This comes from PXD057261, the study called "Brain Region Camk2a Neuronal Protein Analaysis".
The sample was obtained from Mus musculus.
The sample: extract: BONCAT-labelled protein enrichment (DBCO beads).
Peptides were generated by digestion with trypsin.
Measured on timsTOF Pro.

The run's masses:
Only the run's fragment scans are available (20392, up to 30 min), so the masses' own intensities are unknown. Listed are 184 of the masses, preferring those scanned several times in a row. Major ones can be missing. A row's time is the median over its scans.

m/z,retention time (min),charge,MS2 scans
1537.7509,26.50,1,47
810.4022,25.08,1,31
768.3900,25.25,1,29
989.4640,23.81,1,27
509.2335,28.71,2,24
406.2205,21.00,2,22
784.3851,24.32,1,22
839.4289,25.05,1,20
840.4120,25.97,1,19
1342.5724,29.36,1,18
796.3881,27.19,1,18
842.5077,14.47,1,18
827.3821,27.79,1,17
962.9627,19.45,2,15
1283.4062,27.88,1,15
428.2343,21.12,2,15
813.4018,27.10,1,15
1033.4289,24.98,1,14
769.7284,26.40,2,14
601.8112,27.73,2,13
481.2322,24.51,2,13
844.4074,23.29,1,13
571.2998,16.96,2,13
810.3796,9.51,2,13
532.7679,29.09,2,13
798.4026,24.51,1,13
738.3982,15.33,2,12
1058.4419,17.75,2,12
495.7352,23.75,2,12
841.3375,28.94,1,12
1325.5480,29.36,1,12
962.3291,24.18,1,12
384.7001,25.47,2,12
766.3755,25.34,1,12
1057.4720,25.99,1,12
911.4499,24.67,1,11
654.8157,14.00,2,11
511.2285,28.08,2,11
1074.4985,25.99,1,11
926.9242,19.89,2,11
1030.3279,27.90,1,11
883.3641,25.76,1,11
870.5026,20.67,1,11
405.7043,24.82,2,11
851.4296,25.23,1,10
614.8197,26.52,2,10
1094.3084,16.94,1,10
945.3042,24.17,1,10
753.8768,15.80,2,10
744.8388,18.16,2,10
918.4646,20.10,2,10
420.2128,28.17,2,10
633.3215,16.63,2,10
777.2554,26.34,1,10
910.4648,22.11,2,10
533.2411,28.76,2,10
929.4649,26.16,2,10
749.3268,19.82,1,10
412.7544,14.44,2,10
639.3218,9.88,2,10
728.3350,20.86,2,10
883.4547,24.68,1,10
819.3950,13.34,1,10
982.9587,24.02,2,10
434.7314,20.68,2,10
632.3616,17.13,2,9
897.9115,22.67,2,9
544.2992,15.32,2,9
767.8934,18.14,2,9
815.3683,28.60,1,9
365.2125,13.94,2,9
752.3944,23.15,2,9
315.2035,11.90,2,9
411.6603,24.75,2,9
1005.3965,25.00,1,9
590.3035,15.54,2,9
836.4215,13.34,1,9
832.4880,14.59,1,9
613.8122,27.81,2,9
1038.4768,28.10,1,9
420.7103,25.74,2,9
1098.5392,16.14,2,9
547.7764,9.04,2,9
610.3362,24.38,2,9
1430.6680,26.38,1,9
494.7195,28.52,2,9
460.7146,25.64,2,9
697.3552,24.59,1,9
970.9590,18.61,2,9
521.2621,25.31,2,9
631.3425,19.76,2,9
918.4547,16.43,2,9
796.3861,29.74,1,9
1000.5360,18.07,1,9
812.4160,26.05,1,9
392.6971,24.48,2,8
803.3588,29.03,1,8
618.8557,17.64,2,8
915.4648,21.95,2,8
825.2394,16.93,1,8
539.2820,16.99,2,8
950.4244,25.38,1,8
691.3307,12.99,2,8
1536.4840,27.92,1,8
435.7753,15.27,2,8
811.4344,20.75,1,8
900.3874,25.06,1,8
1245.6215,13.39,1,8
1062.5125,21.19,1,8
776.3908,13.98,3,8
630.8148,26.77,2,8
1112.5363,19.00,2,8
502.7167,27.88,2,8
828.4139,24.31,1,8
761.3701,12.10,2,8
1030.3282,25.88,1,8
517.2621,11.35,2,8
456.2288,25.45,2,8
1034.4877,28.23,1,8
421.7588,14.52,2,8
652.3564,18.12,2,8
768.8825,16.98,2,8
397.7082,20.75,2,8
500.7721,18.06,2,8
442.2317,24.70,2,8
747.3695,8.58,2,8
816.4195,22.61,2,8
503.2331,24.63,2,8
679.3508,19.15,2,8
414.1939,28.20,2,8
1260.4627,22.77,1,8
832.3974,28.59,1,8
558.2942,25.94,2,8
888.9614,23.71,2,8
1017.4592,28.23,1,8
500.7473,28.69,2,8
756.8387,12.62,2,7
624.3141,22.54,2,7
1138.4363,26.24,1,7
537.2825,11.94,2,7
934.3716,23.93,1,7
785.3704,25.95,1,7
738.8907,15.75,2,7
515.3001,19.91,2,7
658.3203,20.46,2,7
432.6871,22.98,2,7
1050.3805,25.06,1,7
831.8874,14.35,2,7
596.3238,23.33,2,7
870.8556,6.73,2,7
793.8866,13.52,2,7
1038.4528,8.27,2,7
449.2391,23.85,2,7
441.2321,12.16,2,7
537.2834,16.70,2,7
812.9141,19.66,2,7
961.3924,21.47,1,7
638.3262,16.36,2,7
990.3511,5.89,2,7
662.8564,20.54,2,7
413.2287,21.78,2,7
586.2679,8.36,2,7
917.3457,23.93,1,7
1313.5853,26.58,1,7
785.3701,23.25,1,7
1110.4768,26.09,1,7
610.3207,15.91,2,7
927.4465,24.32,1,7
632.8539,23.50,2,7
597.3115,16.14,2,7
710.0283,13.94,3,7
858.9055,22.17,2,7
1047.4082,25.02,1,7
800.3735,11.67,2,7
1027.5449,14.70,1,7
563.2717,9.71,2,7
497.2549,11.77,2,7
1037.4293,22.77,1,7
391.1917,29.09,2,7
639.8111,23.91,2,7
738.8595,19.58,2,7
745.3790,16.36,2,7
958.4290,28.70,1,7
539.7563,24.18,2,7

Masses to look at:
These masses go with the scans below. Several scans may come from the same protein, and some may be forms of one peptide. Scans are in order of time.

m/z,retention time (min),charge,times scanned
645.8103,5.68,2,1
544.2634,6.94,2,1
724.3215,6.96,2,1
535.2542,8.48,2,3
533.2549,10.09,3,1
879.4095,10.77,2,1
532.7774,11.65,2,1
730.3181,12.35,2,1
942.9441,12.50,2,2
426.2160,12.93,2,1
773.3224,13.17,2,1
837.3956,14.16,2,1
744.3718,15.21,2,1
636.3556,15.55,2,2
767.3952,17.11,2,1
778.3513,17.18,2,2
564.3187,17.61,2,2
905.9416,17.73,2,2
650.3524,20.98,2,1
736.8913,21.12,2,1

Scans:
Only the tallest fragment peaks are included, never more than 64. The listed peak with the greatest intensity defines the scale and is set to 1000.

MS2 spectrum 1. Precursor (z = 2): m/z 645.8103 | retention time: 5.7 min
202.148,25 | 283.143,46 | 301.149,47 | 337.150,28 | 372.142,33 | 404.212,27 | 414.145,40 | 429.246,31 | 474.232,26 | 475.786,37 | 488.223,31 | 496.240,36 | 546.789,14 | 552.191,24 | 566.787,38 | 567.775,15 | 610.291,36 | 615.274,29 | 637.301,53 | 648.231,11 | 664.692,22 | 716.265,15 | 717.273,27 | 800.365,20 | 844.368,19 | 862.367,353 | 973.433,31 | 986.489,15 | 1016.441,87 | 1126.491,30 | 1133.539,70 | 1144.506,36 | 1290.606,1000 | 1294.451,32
What it could be:
#1 ASAAKPNC[Carbamidomethyl]SEQK (high, 99%)
Annotated peaks:
  283.143 b4-H2O
  301.149 b4
  404.212 y3
  429.246 b5
  610.291 y11²⁺
  637.301 parent-NH3²⁺
  716.265 PNC[Carbamidomethyl]SEQ internal
  800.365 b8
  844.368 y7-H2O
  862.367 y7
  973.433 y8-NH3
  1016.441 b10
  1126.491 b11-H2O
  1144.506 b11
  1290.606 parent

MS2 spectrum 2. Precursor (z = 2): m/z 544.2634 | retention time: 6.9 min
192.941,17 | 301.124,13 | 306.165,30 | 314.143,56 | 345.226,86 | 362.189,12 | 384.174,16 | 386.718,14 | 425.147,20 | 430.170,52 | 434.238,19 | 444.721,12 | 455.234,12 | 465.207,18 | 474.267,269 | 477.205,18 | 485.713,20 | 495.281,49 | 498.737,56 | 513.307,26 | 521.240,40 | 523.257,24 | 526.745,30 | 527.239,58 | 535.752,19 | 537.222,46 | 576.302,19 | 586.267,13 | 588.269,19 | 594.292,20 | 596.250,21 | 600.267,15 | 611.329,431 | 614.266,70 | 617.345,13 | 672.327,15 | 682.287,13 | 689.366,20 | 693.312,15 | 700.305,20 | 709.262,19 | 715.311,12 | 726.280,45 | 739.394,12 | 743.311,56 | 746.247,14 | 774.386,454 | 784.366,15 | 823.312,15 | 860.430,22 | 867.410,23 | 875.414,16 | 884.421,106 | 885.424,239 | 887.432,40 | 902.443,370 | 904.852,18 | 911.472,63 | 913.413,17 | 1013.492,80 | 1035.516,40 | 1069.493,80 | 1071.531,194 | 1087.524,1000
What it could be:
#1 GQQYHEIGR (high, 99%)
Annotated peaks:
  306.165 y5²⁺
  314.143 b3
  345.226 y3
  430.170 YHE internal
  474.267 y4
  477.205 b4
  535.752 parent-NH3²⁺
  586.267 a5
  594.292 y5-NH3
  596.250 b5-H2O
  611.329 y5
  614.266 b5
  715.311 a6
  726.280 b6-NH3
  743.311 b6
  774.386 y6
  884.421 y7-H2O
  885.424 y7-NH3
  902.443 y7
  913.413 b8
  1013.492 y8-NH3
  1087.524 parent

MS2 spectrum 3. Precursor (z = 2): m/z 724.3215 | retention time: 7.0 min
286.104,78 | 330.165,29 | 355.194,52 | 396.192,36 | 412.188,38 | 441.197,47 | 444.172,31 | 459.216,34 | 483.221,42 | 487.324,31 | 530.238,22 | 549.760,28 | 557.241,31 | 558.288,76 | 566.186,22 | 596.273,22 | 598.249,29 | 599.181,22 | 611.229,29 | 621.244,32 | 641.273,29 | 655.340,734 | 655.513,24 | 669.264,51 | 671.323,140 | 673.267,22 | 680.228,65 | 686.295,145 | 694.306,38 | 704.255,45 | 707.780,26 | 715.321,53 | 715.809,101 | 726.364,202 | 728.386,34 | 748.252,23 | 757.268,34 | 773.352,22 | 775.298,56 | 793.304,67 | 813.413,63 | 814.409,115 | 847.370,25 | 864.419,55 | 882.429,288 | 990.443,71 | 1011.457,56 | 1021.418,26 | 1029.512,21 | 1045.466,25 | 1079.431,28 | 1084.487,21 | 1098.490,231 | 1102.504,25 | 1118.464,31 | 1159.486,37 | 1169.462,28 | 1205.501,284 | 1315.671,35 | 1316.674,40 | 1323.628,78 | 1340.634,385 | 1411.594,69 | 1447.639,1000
What it could be: no reliable match

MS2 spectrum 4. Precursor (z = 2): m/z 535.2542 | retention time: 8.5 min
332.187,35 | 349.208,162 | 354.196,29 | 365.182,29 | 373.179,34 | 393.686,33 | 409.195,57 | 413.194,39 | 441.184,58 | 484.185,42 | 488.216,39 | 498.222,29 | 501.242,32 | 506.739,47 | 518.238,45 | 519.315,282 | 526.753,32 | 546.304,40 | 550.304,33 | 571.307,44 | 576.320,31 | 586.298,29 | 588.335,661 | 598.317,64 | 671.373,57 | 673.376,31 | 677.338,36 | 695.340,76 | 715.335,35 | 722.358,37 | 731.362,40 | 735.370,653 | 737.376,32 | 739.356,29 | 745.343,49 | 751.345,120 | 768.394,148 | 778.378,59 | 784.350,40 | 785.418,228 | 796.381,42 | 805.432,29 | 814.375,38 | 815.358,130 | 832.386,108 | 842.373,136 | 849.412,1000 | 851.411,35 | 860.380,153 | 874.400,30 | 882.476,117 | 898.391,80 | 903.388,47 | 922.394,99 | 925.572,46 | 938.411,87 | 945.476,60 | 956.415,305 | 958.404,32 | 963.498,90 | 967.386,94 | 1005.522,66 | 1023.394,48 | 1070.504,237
What it could be:
#1 INM[Dioxidation]C[Carbamidomethyl]GLTTK (fairly high, 90%)
Annotated peaks:
  332.187 y3-NH3
  349.208 y3
  519.315 y5
  842.373 y7
  938.411 y8-H2O
  956.415 y8

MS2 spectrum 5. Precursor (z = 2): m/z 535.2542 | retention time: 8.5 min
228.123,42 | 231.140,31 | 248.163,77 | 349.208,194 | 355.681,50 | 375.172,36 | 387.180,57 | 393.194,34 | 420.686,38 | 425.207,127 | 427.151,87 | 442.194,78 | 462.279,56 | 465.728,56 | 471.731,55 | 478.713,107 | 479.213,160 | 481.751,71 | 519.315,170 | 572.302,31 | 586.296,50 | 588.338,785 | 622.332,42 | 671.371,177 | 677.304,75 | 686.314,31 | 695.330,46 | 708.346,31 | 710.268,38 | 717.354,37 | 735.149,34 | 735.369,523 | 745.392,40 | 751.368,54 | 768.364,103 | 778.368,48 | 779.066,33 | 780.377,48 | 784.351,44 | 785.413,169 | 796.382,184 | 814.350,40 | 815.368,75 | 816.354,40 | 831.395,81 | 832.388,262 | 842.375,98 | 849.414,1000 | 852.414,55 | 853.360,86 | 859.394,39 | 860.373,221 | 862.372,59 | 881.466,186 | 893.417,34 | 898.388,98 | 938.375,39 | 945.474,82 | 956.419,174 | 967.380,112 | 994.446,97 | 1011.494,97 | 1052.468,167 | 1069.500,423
What it could be:
#1 INM[Dioxidation]C[Carbamidomethyl]GLTTK (low, 40%)
#2 anything else (low, 60%)
Annotated peaks:
  248.163 y2
  349.208 y3
  478.713 y8²⁺
  519.315 y5
  842.375 y7
  956.419 y8
  1069.500 parent

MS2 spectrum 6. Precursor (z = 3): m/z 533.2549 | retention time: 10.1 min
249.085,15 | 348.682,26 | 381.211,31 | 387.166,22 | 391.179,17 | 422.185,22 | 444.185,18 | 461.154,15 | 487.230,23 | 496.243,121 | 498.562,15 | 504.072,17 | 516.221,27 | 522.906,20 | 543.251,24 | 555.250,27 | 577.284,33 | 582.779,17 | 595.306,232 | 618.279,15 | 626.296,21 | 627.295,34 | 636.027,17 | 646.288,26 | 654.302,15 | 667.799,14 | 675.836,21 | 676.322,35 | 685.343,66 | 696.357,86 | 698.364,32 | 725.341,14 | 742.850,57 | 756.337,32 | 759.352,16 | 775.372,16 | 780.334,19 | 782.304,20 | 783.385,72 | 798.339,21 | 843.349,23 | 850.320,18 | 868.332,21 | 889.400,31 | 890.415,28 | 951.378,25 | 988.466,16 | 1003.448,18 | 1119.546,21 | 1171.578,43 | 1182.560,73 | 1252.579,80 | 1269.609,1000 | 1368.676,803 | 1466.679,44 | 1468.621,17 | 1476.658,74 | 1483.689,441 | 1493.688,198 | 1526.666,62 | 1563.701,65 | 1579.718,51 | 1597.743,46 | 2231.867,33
What it could be:
#1 NDVSRENSTVDFSK (high, 99%)
Annotated peaks:
  348.682 y6²⁺
  381.211 y3
  487.230 SREN internal
  496.243 y4
  543.251 b10-NH3²⁺
  555.250 b5-NH3
  582.779 y10-H2O²⁺
  595.306 y5
  626.296 y11-H2O²⁺
  675.836 y12-H2O²⁺
  676.322 y12-NH3²⁺
  696.357 y6
  783.385 y7
  798.339 b7-NH3
  1003.448 b9
  1182.560 y10
  1252.579 y11-NH3
  1269.609 y11
  1368.676 y12
  1466.679 y13-NH3
  1483.689 y13
  1597.743 parent

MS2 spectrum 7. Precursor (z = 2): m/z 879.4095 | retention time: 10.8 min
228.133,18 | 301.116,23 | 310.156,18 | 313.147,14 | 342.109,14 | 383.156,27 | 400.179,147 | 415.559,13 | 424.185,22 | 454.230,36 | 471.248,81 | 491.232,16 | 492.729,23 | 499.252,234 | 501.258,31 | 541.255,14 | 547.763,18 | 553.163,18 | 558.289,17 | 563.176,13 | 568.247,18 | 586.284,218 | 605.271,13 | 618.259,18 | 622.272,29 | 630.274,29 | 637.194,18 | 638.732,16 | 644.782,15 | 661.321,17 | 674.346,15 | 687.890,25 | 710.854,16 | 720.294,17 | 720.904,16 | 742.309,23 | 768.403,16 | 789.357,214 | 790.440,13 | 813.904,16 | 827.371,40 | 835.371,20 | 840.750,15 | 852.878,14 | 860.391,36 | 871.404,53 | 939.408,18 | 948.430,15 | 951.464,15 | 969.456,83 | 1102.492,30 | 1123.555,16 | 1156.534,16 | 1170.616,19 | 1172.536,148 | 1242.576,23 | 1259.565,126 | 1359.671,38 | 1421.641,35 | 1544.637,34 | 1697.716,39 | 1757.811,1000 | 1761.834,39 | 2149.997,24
What it could be:
#1 N[Deamidated]GQVVSPQSAPAC[Carbamidomethyl]AENK (fairly high, 85%)
#2 anything else (very low, 15%)
Annotated peaks:
  301.116 b3
  383.156 b4-NH3
  400.179 b4
  499.252 b5
  558.289 a6
  586.284 b6
  789.357 y7
  860.391 y8
  951.464 b10-H2O
  969.456 b10
  1172.536 y11
  1259.565 y12
  1757.811 parent

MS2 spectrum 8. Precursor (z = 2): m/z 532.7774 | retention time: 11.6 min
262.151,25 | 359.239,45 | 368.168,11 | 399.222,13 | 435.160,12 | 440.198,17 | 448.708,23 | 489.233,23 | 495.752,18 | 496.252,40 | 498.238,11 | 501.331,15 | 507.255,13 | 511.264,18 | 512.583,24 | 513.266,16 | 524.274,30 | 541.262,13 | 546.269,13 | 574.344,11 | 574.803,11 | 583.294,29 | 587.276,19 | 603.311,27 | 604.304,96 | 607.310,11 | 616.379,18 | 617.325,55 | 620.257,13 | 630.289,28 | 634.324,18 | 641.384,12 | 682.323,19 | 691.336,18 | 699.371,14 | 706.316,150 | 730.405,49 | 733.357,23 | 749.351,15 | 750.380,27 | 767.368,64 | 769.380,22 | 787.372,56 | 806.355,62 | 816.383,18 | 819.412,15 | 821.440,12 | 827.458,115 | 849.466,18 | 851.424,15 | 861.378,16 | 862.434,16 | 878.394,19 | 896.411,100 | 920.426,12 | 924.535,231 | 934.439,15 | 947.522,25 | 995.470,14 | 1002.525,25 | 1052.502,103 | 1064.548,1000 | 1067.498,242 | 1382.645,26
What it could be:
#1 GRTFEDIAR (fairly high, 90%)
Annotated peaks:
  359.239 y3
  495.752 y8-NH3²⁺
  524.274 parent-NH3²⁺
  603.311 y5
  706.316 b6
  733.357 y6-NH3
  750.380 y6
  819.412 b7
  851.424 y7
  1064.548 parent

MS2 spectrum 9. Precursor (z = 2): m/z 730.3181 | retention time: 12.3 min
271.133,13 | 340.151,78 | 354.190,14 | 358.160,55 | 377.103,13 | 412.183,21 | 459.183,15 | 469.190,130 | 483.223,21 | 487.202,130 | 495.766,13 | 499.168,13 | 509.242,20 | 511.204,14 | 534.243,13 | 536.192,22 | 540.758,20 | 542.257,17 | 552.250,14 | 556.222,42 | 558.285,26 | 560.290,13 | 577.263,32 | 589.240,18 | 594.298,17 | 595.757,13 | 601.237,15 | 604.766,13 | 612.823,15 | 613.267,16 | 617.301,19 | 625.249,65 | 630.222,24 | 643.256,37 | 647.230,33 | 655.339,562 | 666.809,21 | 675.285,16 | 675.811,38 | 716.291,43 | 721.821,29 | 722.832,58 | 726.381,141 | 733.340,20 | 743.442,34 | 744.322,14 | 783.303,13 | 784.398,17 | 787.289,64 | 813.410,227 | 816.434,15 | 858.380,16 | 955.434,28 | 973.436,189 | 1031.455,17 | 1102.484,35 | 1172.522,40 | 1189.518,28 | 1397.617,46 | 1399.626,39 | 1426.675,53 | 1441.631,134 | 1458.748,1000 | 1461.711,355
What it could be:
#1 [Formyl]-LESEC[Carbamidomethyl]SAPGEQPK (fairly high, 90%)
Annotated peaks:
  271.133 b2
  340.151 b3-H2O
  358.160 b3
  412.183 PGEQ internal
  469.190 b4-H2O
  487.202 b4
  558.285 y5
  647.230 b5
  655.339 y6
  721.821 parent-NH3²⁺
  726.381 y7
  787.289 b7-H2O
  813.410 y8
  955.434 y9-H2O
  973.436 y9
  1102.484 y10
  1189.518 y11

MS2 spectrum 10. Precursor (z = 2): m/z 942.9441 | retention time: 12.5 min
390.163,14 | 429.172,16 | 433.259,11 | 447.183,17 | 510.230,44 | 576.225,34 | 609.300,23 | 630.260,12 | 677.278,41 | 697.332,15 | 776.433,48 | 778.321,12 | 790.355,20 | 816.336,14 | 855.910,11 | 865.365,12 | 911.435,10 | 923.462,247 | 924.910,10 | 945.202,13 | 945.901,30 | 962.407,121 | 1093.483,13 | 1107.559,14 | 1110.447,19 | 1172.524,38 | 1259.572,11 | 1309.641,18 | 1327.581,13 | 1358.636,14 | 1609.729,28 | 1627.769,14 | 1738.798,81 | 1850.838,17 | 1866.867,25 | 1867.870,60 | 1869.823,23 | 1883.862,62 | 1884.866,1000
What it could be:
#1 IYRTELM[Oxidation]PSTTEGDQQ (fairly high, 90%)
Annotated peaks:
  390.163 y3
  429.172 y4-H2O
  433.259 b3
  447.183 y4
  576.225 y5
  677.278 y6
  776.433 b6
  778.321 y7
  865.365 y8
  923.462 b7
  962.407 y9
  1107.559 b9
  1309.641 b11
  1738.798 b15
  1884.866 parent

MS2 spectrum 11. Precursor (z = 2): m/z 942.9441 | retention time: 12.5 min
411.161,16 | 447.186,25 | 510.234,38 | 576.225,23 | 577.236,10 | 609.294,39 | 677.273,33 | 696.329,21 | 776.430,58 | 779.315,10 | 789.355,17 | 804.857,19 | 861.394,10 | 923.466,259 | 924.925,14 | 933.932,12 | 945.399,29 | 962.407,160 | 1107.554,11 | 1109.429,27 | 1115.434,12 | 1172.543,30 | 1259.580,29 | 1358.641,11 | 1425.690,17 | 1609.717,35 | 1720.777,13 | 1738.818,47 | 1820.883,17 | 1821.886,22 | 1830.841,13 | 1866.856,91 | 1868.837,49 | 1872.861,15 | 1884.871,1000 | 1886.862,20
Same precursor as scan 10 and at about the same time. Shared peaks include scan 10's b6, b7, b9, b15, y4, y5, y6 and y9.
What it could be:
#1 IYRTELM[Oxidation]PSTTEGDQQ (fairly high, 90%)
Annotated peaks:
  447.186 y4
  576.225 y5
  677.273 y6
  776.430 b6
  804.857 y14²⁺
  861.394 b15-NH3²⁺
  923.466 b7
  933.932 parent-H2O²⁺
  962.407 y9
  1107.554 b9
  1109.429 y10
  1720.777 b15-H2O
  1738.818 b15
  1884.871 parent

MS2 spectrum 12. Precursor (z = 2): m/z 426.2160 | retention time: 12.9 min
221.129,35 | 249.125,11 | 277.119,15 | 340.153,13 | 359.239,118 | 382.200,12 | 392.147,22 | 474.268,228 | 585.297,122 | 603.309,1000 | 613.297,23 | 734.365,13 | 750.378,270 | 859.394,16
Relative to scan 8, the neutral mass is about 213.12 Da lighter. Recurring here: scan 8's y3, y5 and y6.
What it could be:
#1 TFEDIAR (high, 99%)
Annotated peaks:
  221.129 a2
  249.125 b2
  277.119 FE internal
  359.239 y3
  392.147 FED internal
  474.268 y4
  585.297 y5-H2O
  603.309 y5
  750.378 y6

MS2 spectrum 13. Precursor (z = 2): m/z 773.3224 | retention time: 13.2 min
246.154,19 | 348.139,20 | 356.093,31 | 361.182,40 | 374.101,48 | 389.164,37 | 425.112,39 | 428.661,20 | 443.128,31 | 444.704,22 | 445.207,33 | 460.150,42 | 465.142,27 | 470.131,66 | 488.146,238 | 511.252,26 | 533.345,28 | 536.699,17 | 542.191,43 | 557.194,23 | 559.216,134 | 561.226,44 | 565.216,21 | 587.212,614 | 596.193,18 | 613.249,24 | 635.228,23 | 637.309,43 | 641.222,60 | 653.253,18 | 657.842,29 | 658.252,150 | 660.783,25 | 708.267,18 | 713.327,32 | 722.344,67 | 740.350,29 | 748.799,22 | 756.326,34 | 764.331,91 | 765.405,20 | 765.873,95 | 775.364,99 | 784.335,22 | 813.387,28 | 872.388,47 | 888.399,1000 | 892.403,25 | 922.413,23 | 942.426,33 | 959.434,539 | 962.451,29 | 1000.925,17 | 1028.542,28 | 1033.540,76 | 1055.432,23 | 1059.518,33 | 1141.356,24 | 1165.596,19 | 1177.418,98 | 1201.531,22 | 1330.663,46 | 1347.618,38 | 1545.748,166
What it could be:
#1 C[Pyro-carbamidomethyl]ETNVAPNC[Carbamidomethyl]GVDAR (medium, 70%)
#2 anything else (very low, 30%)
Annotated peaks:
  246.154 y2
  356.093 b3-H2O
  361.182 y3
  374.101 b3
  444.704 y8²⁺
  460.150 a4
  470.131 b4-H2O
  488.146 b4
  559.216 a5
  587.212 b5
  637.309 y12²⁺
  641.222 b6-NH3
  658.252 b6
  888.399 y8
  959.434 y9

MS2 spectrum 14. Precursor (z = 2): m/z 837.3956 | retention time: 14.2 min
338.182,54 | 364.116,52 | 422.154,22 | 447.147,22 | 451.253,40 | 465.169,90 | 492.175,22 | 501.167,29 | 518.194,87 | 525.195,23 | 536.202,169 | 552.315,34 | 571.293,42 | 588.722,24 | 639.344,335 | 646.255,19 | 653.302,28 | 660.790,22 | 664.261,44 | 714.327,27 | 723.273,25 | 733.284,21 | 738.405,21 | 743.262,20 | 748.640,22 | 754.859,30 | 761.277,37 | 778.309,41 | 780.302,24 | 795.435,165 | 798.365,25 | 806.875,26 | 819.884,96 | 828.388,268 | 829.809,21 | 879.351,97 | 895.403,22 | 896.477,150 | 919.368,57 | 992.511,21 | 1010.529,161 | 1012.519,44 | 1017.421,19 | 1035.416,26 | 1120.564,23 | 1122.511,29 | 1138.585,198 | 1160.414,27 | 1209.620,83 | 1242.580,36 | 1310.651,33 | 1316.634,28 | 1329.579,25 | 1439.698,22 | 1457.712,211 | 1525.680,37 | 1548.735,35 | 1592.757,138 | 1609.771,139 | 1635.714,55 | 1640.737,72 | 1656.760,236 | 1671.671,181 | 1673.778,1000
What it could be:
#1 DTM[Oxidation]TAQNTGVSTLYR (high, 99%)
Annotated peaks:
  338.182 y2
  364.116 b3
  447.147 b4-H2O
  465.169 b4
  518.194 b5-H2O
  536.202 b5
  552.315 y4
  639.344 y5
  646.255 b6-H2O
  664.261 b6
  738.405 y6
  761.277 b7-NH3
  778.309 b7
  795.435 y7
  828.388 parent-H2O²⁺
  879.351 b8
  896.477 y8
  992.511 y9-H2O
  1010.529 y9
  1017.421 b10-H2O
  1120.564 y10-H2O
  1138.585 y10
  1209.620 y11
  1310.651 y12
  1439.698 y13-H2O
  1457.712 y13
  1673.778 parent

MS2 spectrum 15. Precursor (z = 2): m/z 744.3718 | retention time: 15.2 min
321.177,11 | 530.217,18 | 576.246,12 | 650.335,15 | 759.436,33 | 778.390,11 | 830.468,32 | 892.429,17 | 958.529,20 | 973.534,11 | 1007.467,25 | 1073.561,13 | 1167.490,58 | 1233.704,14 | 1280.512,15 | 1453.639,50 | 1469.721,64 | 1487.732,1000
What it could be:
#1 [Formyl]-KEEDQATEILQR (very low, 25%)
#2 K[Formyl]EEDQATEILQR (very low, 5%)
#3 anything else (medium, 70%)
The doubt is over which residue is modified.
Annotated peaks for the leading candidate:
  530.217 b4
  759.436 y6
  830.468 y7
  958.529 y8
  1073.561 y9
  1487.732 parent

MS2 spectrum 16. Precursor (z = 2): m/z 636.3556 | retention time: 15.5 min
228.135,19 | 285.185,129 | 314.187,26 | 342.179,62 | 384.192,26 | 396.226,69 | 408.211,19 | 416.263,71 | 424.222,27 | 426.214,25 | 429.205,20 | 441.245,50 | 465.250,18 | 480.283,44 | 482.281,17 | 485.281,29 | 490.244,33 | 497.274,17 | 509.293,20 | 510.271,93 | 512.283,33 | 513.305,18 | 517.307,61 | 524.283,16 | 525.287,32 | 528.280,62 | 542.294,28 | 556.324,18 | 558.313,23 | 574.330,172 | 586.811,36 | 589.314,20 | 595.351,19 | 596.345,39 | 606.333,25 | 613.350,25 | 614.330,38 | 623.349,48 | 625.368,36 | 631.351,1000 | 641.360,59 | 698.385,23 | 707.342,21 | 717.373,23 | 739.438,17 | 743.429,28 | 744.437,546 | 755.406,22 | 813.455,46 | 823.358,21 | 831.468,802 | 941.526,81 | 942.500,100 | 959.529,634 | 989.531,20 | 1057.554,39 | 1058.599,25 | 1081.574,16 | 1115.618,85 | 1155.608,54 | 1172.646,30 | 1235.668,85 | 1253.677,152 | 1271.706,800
What it could be:
#1 VGGVQSLGGTGALR (high, 99%)
Annotated peaks:
  228.135 VQ internal
  342.179 GGVQ internal
  416.263 y4
  424.222 b5-NH3
  441.245 b5
  510.271 b6-H2O
  517.307 y5
  528.280 b6
  556.324 y6-H2O
  558.313 y12²⁺
  574.330 y6
  613.350 y7-H2O
  614.330 y7-NH3
  623.349 b7-H2O
  631.351 y7
  641.360 b7
  698.385 b8
  744.437 y8
  755.406 b9
  813.455 y9-H2O
  831.468 y9
  941.526 y10-H2O
  942.500 y10-NH3
  959.529 y10
  1058.599 y11
  1115.618 y12
  1155.608 y13-NH3
  1172.646 y13
  1271.706 parent

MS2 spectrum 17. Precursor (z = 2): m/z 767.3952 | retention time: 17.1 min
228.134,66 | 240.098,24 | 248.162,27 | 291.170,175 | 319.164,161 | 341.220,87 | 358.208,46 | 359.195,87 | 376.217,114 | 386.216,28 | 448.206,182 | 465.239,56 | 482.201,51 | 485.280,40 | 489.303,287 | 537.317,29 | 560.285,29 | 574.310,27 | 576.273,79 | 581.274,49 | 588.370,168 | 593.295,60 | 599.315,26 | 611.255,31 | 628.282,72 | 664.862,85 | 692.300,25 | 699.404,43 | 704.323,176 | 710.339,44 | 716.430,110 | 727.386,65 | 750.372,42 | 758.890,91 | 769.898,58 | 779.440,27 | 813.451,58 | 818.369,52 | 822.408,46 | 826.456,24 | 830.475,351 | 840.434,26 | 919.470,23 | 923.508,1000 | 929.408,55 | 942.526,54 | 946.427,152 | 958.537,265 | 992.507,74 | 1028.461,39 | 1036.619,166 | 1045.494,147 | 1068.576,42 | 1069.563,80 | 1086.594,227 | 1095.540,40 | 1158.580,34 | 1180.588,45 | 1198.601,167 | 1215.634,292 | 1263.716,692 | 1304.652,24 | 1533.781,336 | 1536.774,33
What it could be: unassigned

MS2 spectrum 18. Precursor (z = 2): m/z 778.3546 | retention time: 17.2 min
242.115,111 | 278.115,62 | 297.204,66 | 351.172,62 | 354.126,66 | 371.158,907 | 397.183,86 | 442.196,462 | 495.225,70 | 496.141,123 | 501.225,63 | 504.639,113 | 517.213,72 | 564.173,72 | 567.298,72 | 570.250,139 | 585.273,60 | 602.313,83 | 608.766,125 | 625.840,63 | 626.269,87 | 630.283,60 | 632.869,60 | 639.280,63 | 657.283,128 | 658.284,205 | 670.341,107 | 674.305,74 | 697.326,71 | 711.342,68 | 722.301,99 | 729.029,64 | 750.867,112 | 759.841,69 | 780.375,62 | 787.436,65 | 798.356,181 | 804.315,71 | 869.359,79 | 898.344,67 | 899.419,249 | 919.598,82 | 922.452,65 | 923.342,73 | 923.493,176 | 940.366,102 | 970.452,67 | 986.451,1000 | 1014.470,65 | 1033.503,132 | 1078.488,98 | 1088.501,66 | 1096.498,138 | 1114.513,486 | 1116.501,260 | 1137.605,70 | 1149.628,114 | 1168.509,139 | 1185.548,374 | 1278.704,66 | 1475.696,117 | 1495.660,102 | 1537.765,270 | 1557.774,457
What it could be:
#1 [Formyl]-NVEAQSTEEM[Oxidation]FVK (fairly high, 90%)
Annotated peaks:
  242.115 b2
  354.126 b3-NH3
  371.158 b3
  442.196 b4
  570.250 b5
  639.280 b6-H2O
  657.283 b6
  780.375 y6-H2O
  798.356 y6
  869.359 b8-H2O
  899.419 y7
  922.452 y8-CH4SO
  986.451 y8
  1096.498 y9-H2O
  1114.513 y9
  1168.509 y10-NH3
  1185.548 y10

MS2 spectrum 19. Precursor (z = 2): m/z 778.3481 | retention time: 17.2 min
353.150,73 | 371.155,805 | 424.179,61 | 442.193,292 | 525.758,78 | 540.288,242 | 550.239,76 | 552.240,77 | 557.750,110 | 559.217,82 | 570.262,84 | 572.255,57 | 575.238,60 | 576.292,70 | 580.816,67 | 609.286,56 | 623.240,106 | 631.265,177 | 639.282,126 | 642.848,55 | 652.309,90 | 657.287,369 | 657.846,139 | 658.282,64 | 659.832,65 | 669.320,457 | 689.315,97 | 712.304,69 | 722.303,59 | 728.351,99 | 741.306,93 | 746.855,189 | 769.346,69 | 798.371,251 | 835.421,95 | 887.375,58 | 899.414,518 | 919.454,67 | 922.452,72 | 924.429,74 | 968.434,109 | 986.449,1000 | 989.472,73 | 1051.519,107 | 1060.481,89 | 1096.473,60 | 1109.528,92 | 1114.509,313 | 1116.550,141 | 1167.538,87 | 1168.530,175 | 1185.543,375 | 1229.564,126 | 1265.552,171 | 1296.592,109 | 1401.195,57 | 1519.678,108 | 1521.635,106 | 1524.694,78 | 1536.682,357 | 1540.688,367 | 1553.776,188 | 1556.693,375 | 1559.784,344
The same precursor as scan 18 and at about the same time. Shared peaks include scan 18's b3, b4, b6, y6, y7, y8, y9 and y10.
What it could be:
#1 [Formyl]-NVEAQSTEEM[Oxidation]FVK (fairly high, 85%)
#2 anything else (very low, 15%)
Annotated peaks:
  353.150 b3-H2O
  371.155 b3
  424.179 b4-H2O
  442.193 b4
  525.758 y9-CH4SO²⁺
  540.288 y4
  552.240 b5-H2O
  557.750 y9²⁺
  639.282 b6-H2O
  652.309 y5-NH3
  657.287 b6
  669.320 y5
  741.306 b7-NH3
  769.346 parent-H2O²⁺
  798.371 y6
  835.421 y7-CH4SO
  887.375 b8
  899.414 y7
  922.452 y8-CH4SO
  968.434 y8-H2O
  986.449 y8
  1114.509 y9
  1167.538 y10-H2O
  1168.530 y10-NH3
  1185.543 y10
  1296.592 y11-H2O

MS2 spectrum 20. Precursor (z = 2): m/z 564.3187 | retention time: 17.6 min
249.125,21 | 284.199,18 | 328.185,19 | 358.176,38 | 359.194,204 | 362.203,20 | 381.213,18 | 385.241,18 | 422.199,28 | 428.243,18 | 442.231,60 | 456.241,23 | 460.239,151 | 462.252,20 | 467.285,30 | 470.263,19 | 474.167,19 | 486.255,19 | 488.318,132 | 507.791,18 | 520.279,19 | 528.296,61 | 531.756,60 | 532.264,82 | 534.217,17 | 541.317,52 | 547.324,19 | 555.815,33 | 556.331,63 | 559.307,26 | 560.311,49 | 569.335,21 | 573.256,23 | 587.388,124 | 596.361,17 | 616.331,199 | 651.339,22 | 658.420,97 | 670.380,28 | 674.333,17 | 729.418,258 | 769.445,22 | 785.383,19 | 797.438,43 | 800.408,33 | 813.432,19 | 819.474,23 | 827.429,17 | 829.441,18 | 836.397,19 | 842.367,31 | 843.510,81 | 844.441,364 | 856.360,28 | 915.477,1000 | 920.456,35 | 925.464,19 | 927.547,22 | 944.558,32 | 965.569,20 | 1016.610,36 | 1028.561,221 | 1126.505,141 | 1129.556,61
What it could be:
#1 VLADLGVTPDK (high, 99%)
Annotated peaks:
  284.199 b3
  359.194 y3
  381.213 b4-H2O
  442.231 y4-H2O
  460.239 y4
  555.815 parent-NH3²⁺
  559.307 y5
  569.335 b6
  616.331 y6
  729.418 y7
  769.445 b8
  844.441 y8
  915.477 y9
  1028.561 y10

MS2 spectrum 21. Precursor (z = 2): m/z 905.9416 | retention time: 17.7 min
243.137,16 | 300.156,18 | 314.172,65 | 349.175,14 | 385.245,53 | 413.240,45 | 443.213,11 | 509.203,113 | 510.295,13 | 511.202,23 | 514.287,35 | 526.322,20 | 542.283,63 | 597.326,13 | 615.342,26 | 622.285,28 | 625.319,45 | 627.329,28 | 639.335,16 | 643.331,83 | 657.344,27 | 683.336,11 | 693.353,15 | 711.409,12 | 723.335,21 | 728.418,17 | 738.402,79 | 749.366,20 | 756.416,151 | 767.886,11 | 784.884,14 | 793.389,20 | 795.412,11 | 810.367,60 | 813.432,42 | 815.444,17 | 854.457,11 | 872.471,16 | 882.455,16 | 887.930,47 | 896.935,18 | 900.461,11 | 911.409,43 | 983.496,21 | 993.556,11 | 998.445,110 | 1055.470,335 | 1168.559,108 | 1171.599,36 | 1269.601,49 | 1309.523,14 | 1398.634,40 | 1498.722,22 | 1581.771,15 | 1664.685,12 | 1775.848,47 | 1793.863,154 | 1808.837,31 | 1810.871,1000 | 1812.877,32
What it could be: none found

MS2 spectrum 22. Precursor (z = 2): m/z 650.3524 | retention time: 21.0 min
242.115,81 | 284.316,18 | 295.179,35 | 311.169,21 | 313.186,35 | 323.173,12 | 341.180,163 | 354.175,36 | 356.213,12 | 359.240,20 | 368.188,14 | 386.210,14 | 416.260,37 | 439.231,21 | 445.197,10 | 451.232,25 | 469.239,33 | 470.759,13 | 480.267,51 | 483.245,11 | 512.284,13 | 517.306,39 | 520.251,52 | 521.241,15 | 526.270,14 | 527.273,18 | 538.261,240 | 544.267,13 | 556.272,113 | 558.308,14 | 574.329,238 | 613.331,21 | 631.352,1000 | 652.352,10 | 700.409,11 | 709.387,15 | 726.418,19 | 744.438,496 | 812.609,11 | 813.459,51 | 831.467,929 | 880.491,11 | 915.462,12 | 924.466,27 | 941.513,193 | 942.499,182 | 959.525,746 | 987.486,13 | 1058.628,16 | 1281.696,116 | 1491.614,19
Against scan 16, this peptide measures about 27.99 Da heavier. Recurring here: that scan's y4, y5, y6, y7, y8, y9, y10 and y12²⁺. Shifted by that mass: that scan's b5 to 469.239, b6 to 556.272.
What it could be:
#1 [Formyl]-VGGVQSLGGTGALR (fairly high, 85%)
#2 anything else (very low, 15%)
Annotated peaks:
  242.115 b3
  313.186 a4
  323.173 b4-H2O
  341.180 b4
  359.240 y3
  416.260 y4
  451.232 b5-H2O
  469.239 b5
  480.267 y10²⁺
  517.306 y5
  538.261 b6-H2O
  556.272 b6
  558.308 y12²⁺
  574.329 y6
  631.352 y7
  726.418 y8-H2O
  744.438 y8
  813.459 y9-H2O
  831.467 y9
  941.513 y10-H2O
  942.499 y10-NH3
  959.525 y10

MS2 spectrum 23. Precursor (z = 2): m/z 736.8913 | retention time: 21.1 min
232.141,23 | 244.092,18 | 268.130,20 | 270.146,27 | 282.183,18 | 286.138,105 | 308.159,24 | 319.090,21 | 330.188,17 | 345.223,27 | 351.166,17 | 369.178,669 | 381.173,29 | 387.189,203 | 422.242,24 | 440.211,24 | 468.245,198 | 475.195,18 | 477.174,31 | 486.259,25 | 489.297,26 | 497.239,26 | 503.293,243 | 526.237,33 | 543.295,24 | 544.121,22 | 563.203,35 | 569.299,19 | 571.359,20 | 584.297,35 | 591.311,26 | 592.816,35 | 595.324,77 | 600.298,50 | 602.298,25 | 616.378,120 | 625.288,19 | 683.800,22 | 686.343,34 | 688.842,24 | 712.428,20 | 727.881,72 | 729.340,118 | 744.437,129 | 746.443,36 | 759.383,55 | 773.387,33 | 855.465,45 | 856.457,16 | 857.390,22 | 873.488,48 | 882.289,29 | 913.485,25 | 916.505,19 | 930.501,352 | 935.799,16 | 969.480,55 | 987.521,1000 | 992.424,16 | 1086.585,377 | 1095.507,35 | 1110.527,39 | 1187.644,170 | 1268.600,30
What it could be:
#1 [Formyl]-ASVTVGGEQISAIGR (fairly high, 85%)
#2 anything else (very low, 15%)
Annotated peaks:
  232.141 y2
  244.092 GGE internal
  268.130 b3-H2O
  286.138 b3
  345.223 y3
  369.178 b4-H2O
  387.189 b4
  468.245 b5-H2O
  486.259 b5
  503.293 y5
  600.298 b7
  616.378 y6
  727.881 parent-H2O²⁺
  729.340 b8
  744.437 y7
  855.465 y8-H2O
  856.457 y8-NH3
  857.390 b9
  873.488 y8
  913.485 y9-NH3
  930.501 y9
  987.521 y10
  1086.585 y11
  1110.527 b12-H2O
  1187.644 y12

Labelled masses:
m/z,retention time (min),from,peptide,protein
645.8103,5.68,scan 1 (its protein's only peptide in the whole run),ASAAKPNC[Carbamidomethyl]SEQK,Zfp334 (rests on one peptide)
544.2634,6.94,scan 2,GQQYHEIGR,Slc4a10 (or a close relative)
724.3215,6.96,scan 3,unknown,-
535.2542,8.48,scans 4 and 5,INM[Dioxidation]C[Carbamidomethyl]GLTTK,Got1
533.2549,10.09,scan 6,NDVSRENSTVDFSK,Slc4a10
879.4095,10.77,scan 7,N[Deamidated]GQVVSPQSAPAC[Carbamidomethyl]AENK,a variant or close relative of Slc4a10
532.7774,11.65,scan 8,GRTFEDIAR,Slc2a3
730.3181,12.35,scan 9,[Formyl]-LESEC[Carbamidomethyl]SAPGEQPK,Slc4a10 (or a close relative)
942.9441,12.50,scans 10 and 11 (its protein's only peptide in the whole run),IYRTELM[Oxidation]PSTTEGDQQ,Cmtm5 (rests on one peptide)
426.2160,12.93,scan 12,TFEDIAR,Slc2a3
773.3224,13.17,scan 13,C[Pyro-carbamidomethyl]ETNVAPNC[Carbamidomethyl]GVDAR (uncertain),"Prkce, if the peptide is right"
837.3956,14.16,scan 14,DTM[Oxidation]TAQNTGVSTLYR,Ctnnd2
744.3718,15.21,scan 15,[Formyl]-KEEDQATEILQR (only a guess),"Slc2a3, if the peptide is right"
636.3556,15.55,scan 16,VGGVQSLGGTGALR,Got1
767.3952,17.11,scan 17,unknown,-
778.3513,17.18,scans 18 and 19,[Formyl]-NVEAQSTEEM[Oxidation]FVK,Cd47
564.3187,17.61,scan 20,VLADLGVTPDK,Prkce
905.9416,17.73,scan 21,unknown,-
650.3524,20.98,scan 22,[Formyl]-VGGVQSLGGTGALR,Got1
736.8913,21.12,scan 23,[Formyl]-ASVTVGGEQISAIGR,Dtd1

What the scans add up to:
- Scans 2, 6, 7 and 9: 4 peptides of Sodium-driven chloride bicarbonate exchanger (Slc4a10, Q5DTL9) or of its close relatives.
- Scans 4, 16 and 22: 2 peptides of Aspartate aminotransferase, cytoplasmic (Got1, P05201). These scans cover residues 101-114 and 388-396 of its 413 residues. Scan 5 may belong here too.
- Scans 8 and 12: 2 peptides of Solute carrier family 2, facilitated glucose transporter member 3 (Slc2a3, P32037). These scans cover residues 455-463 of its 493 residues. Scan 15 may belong here too.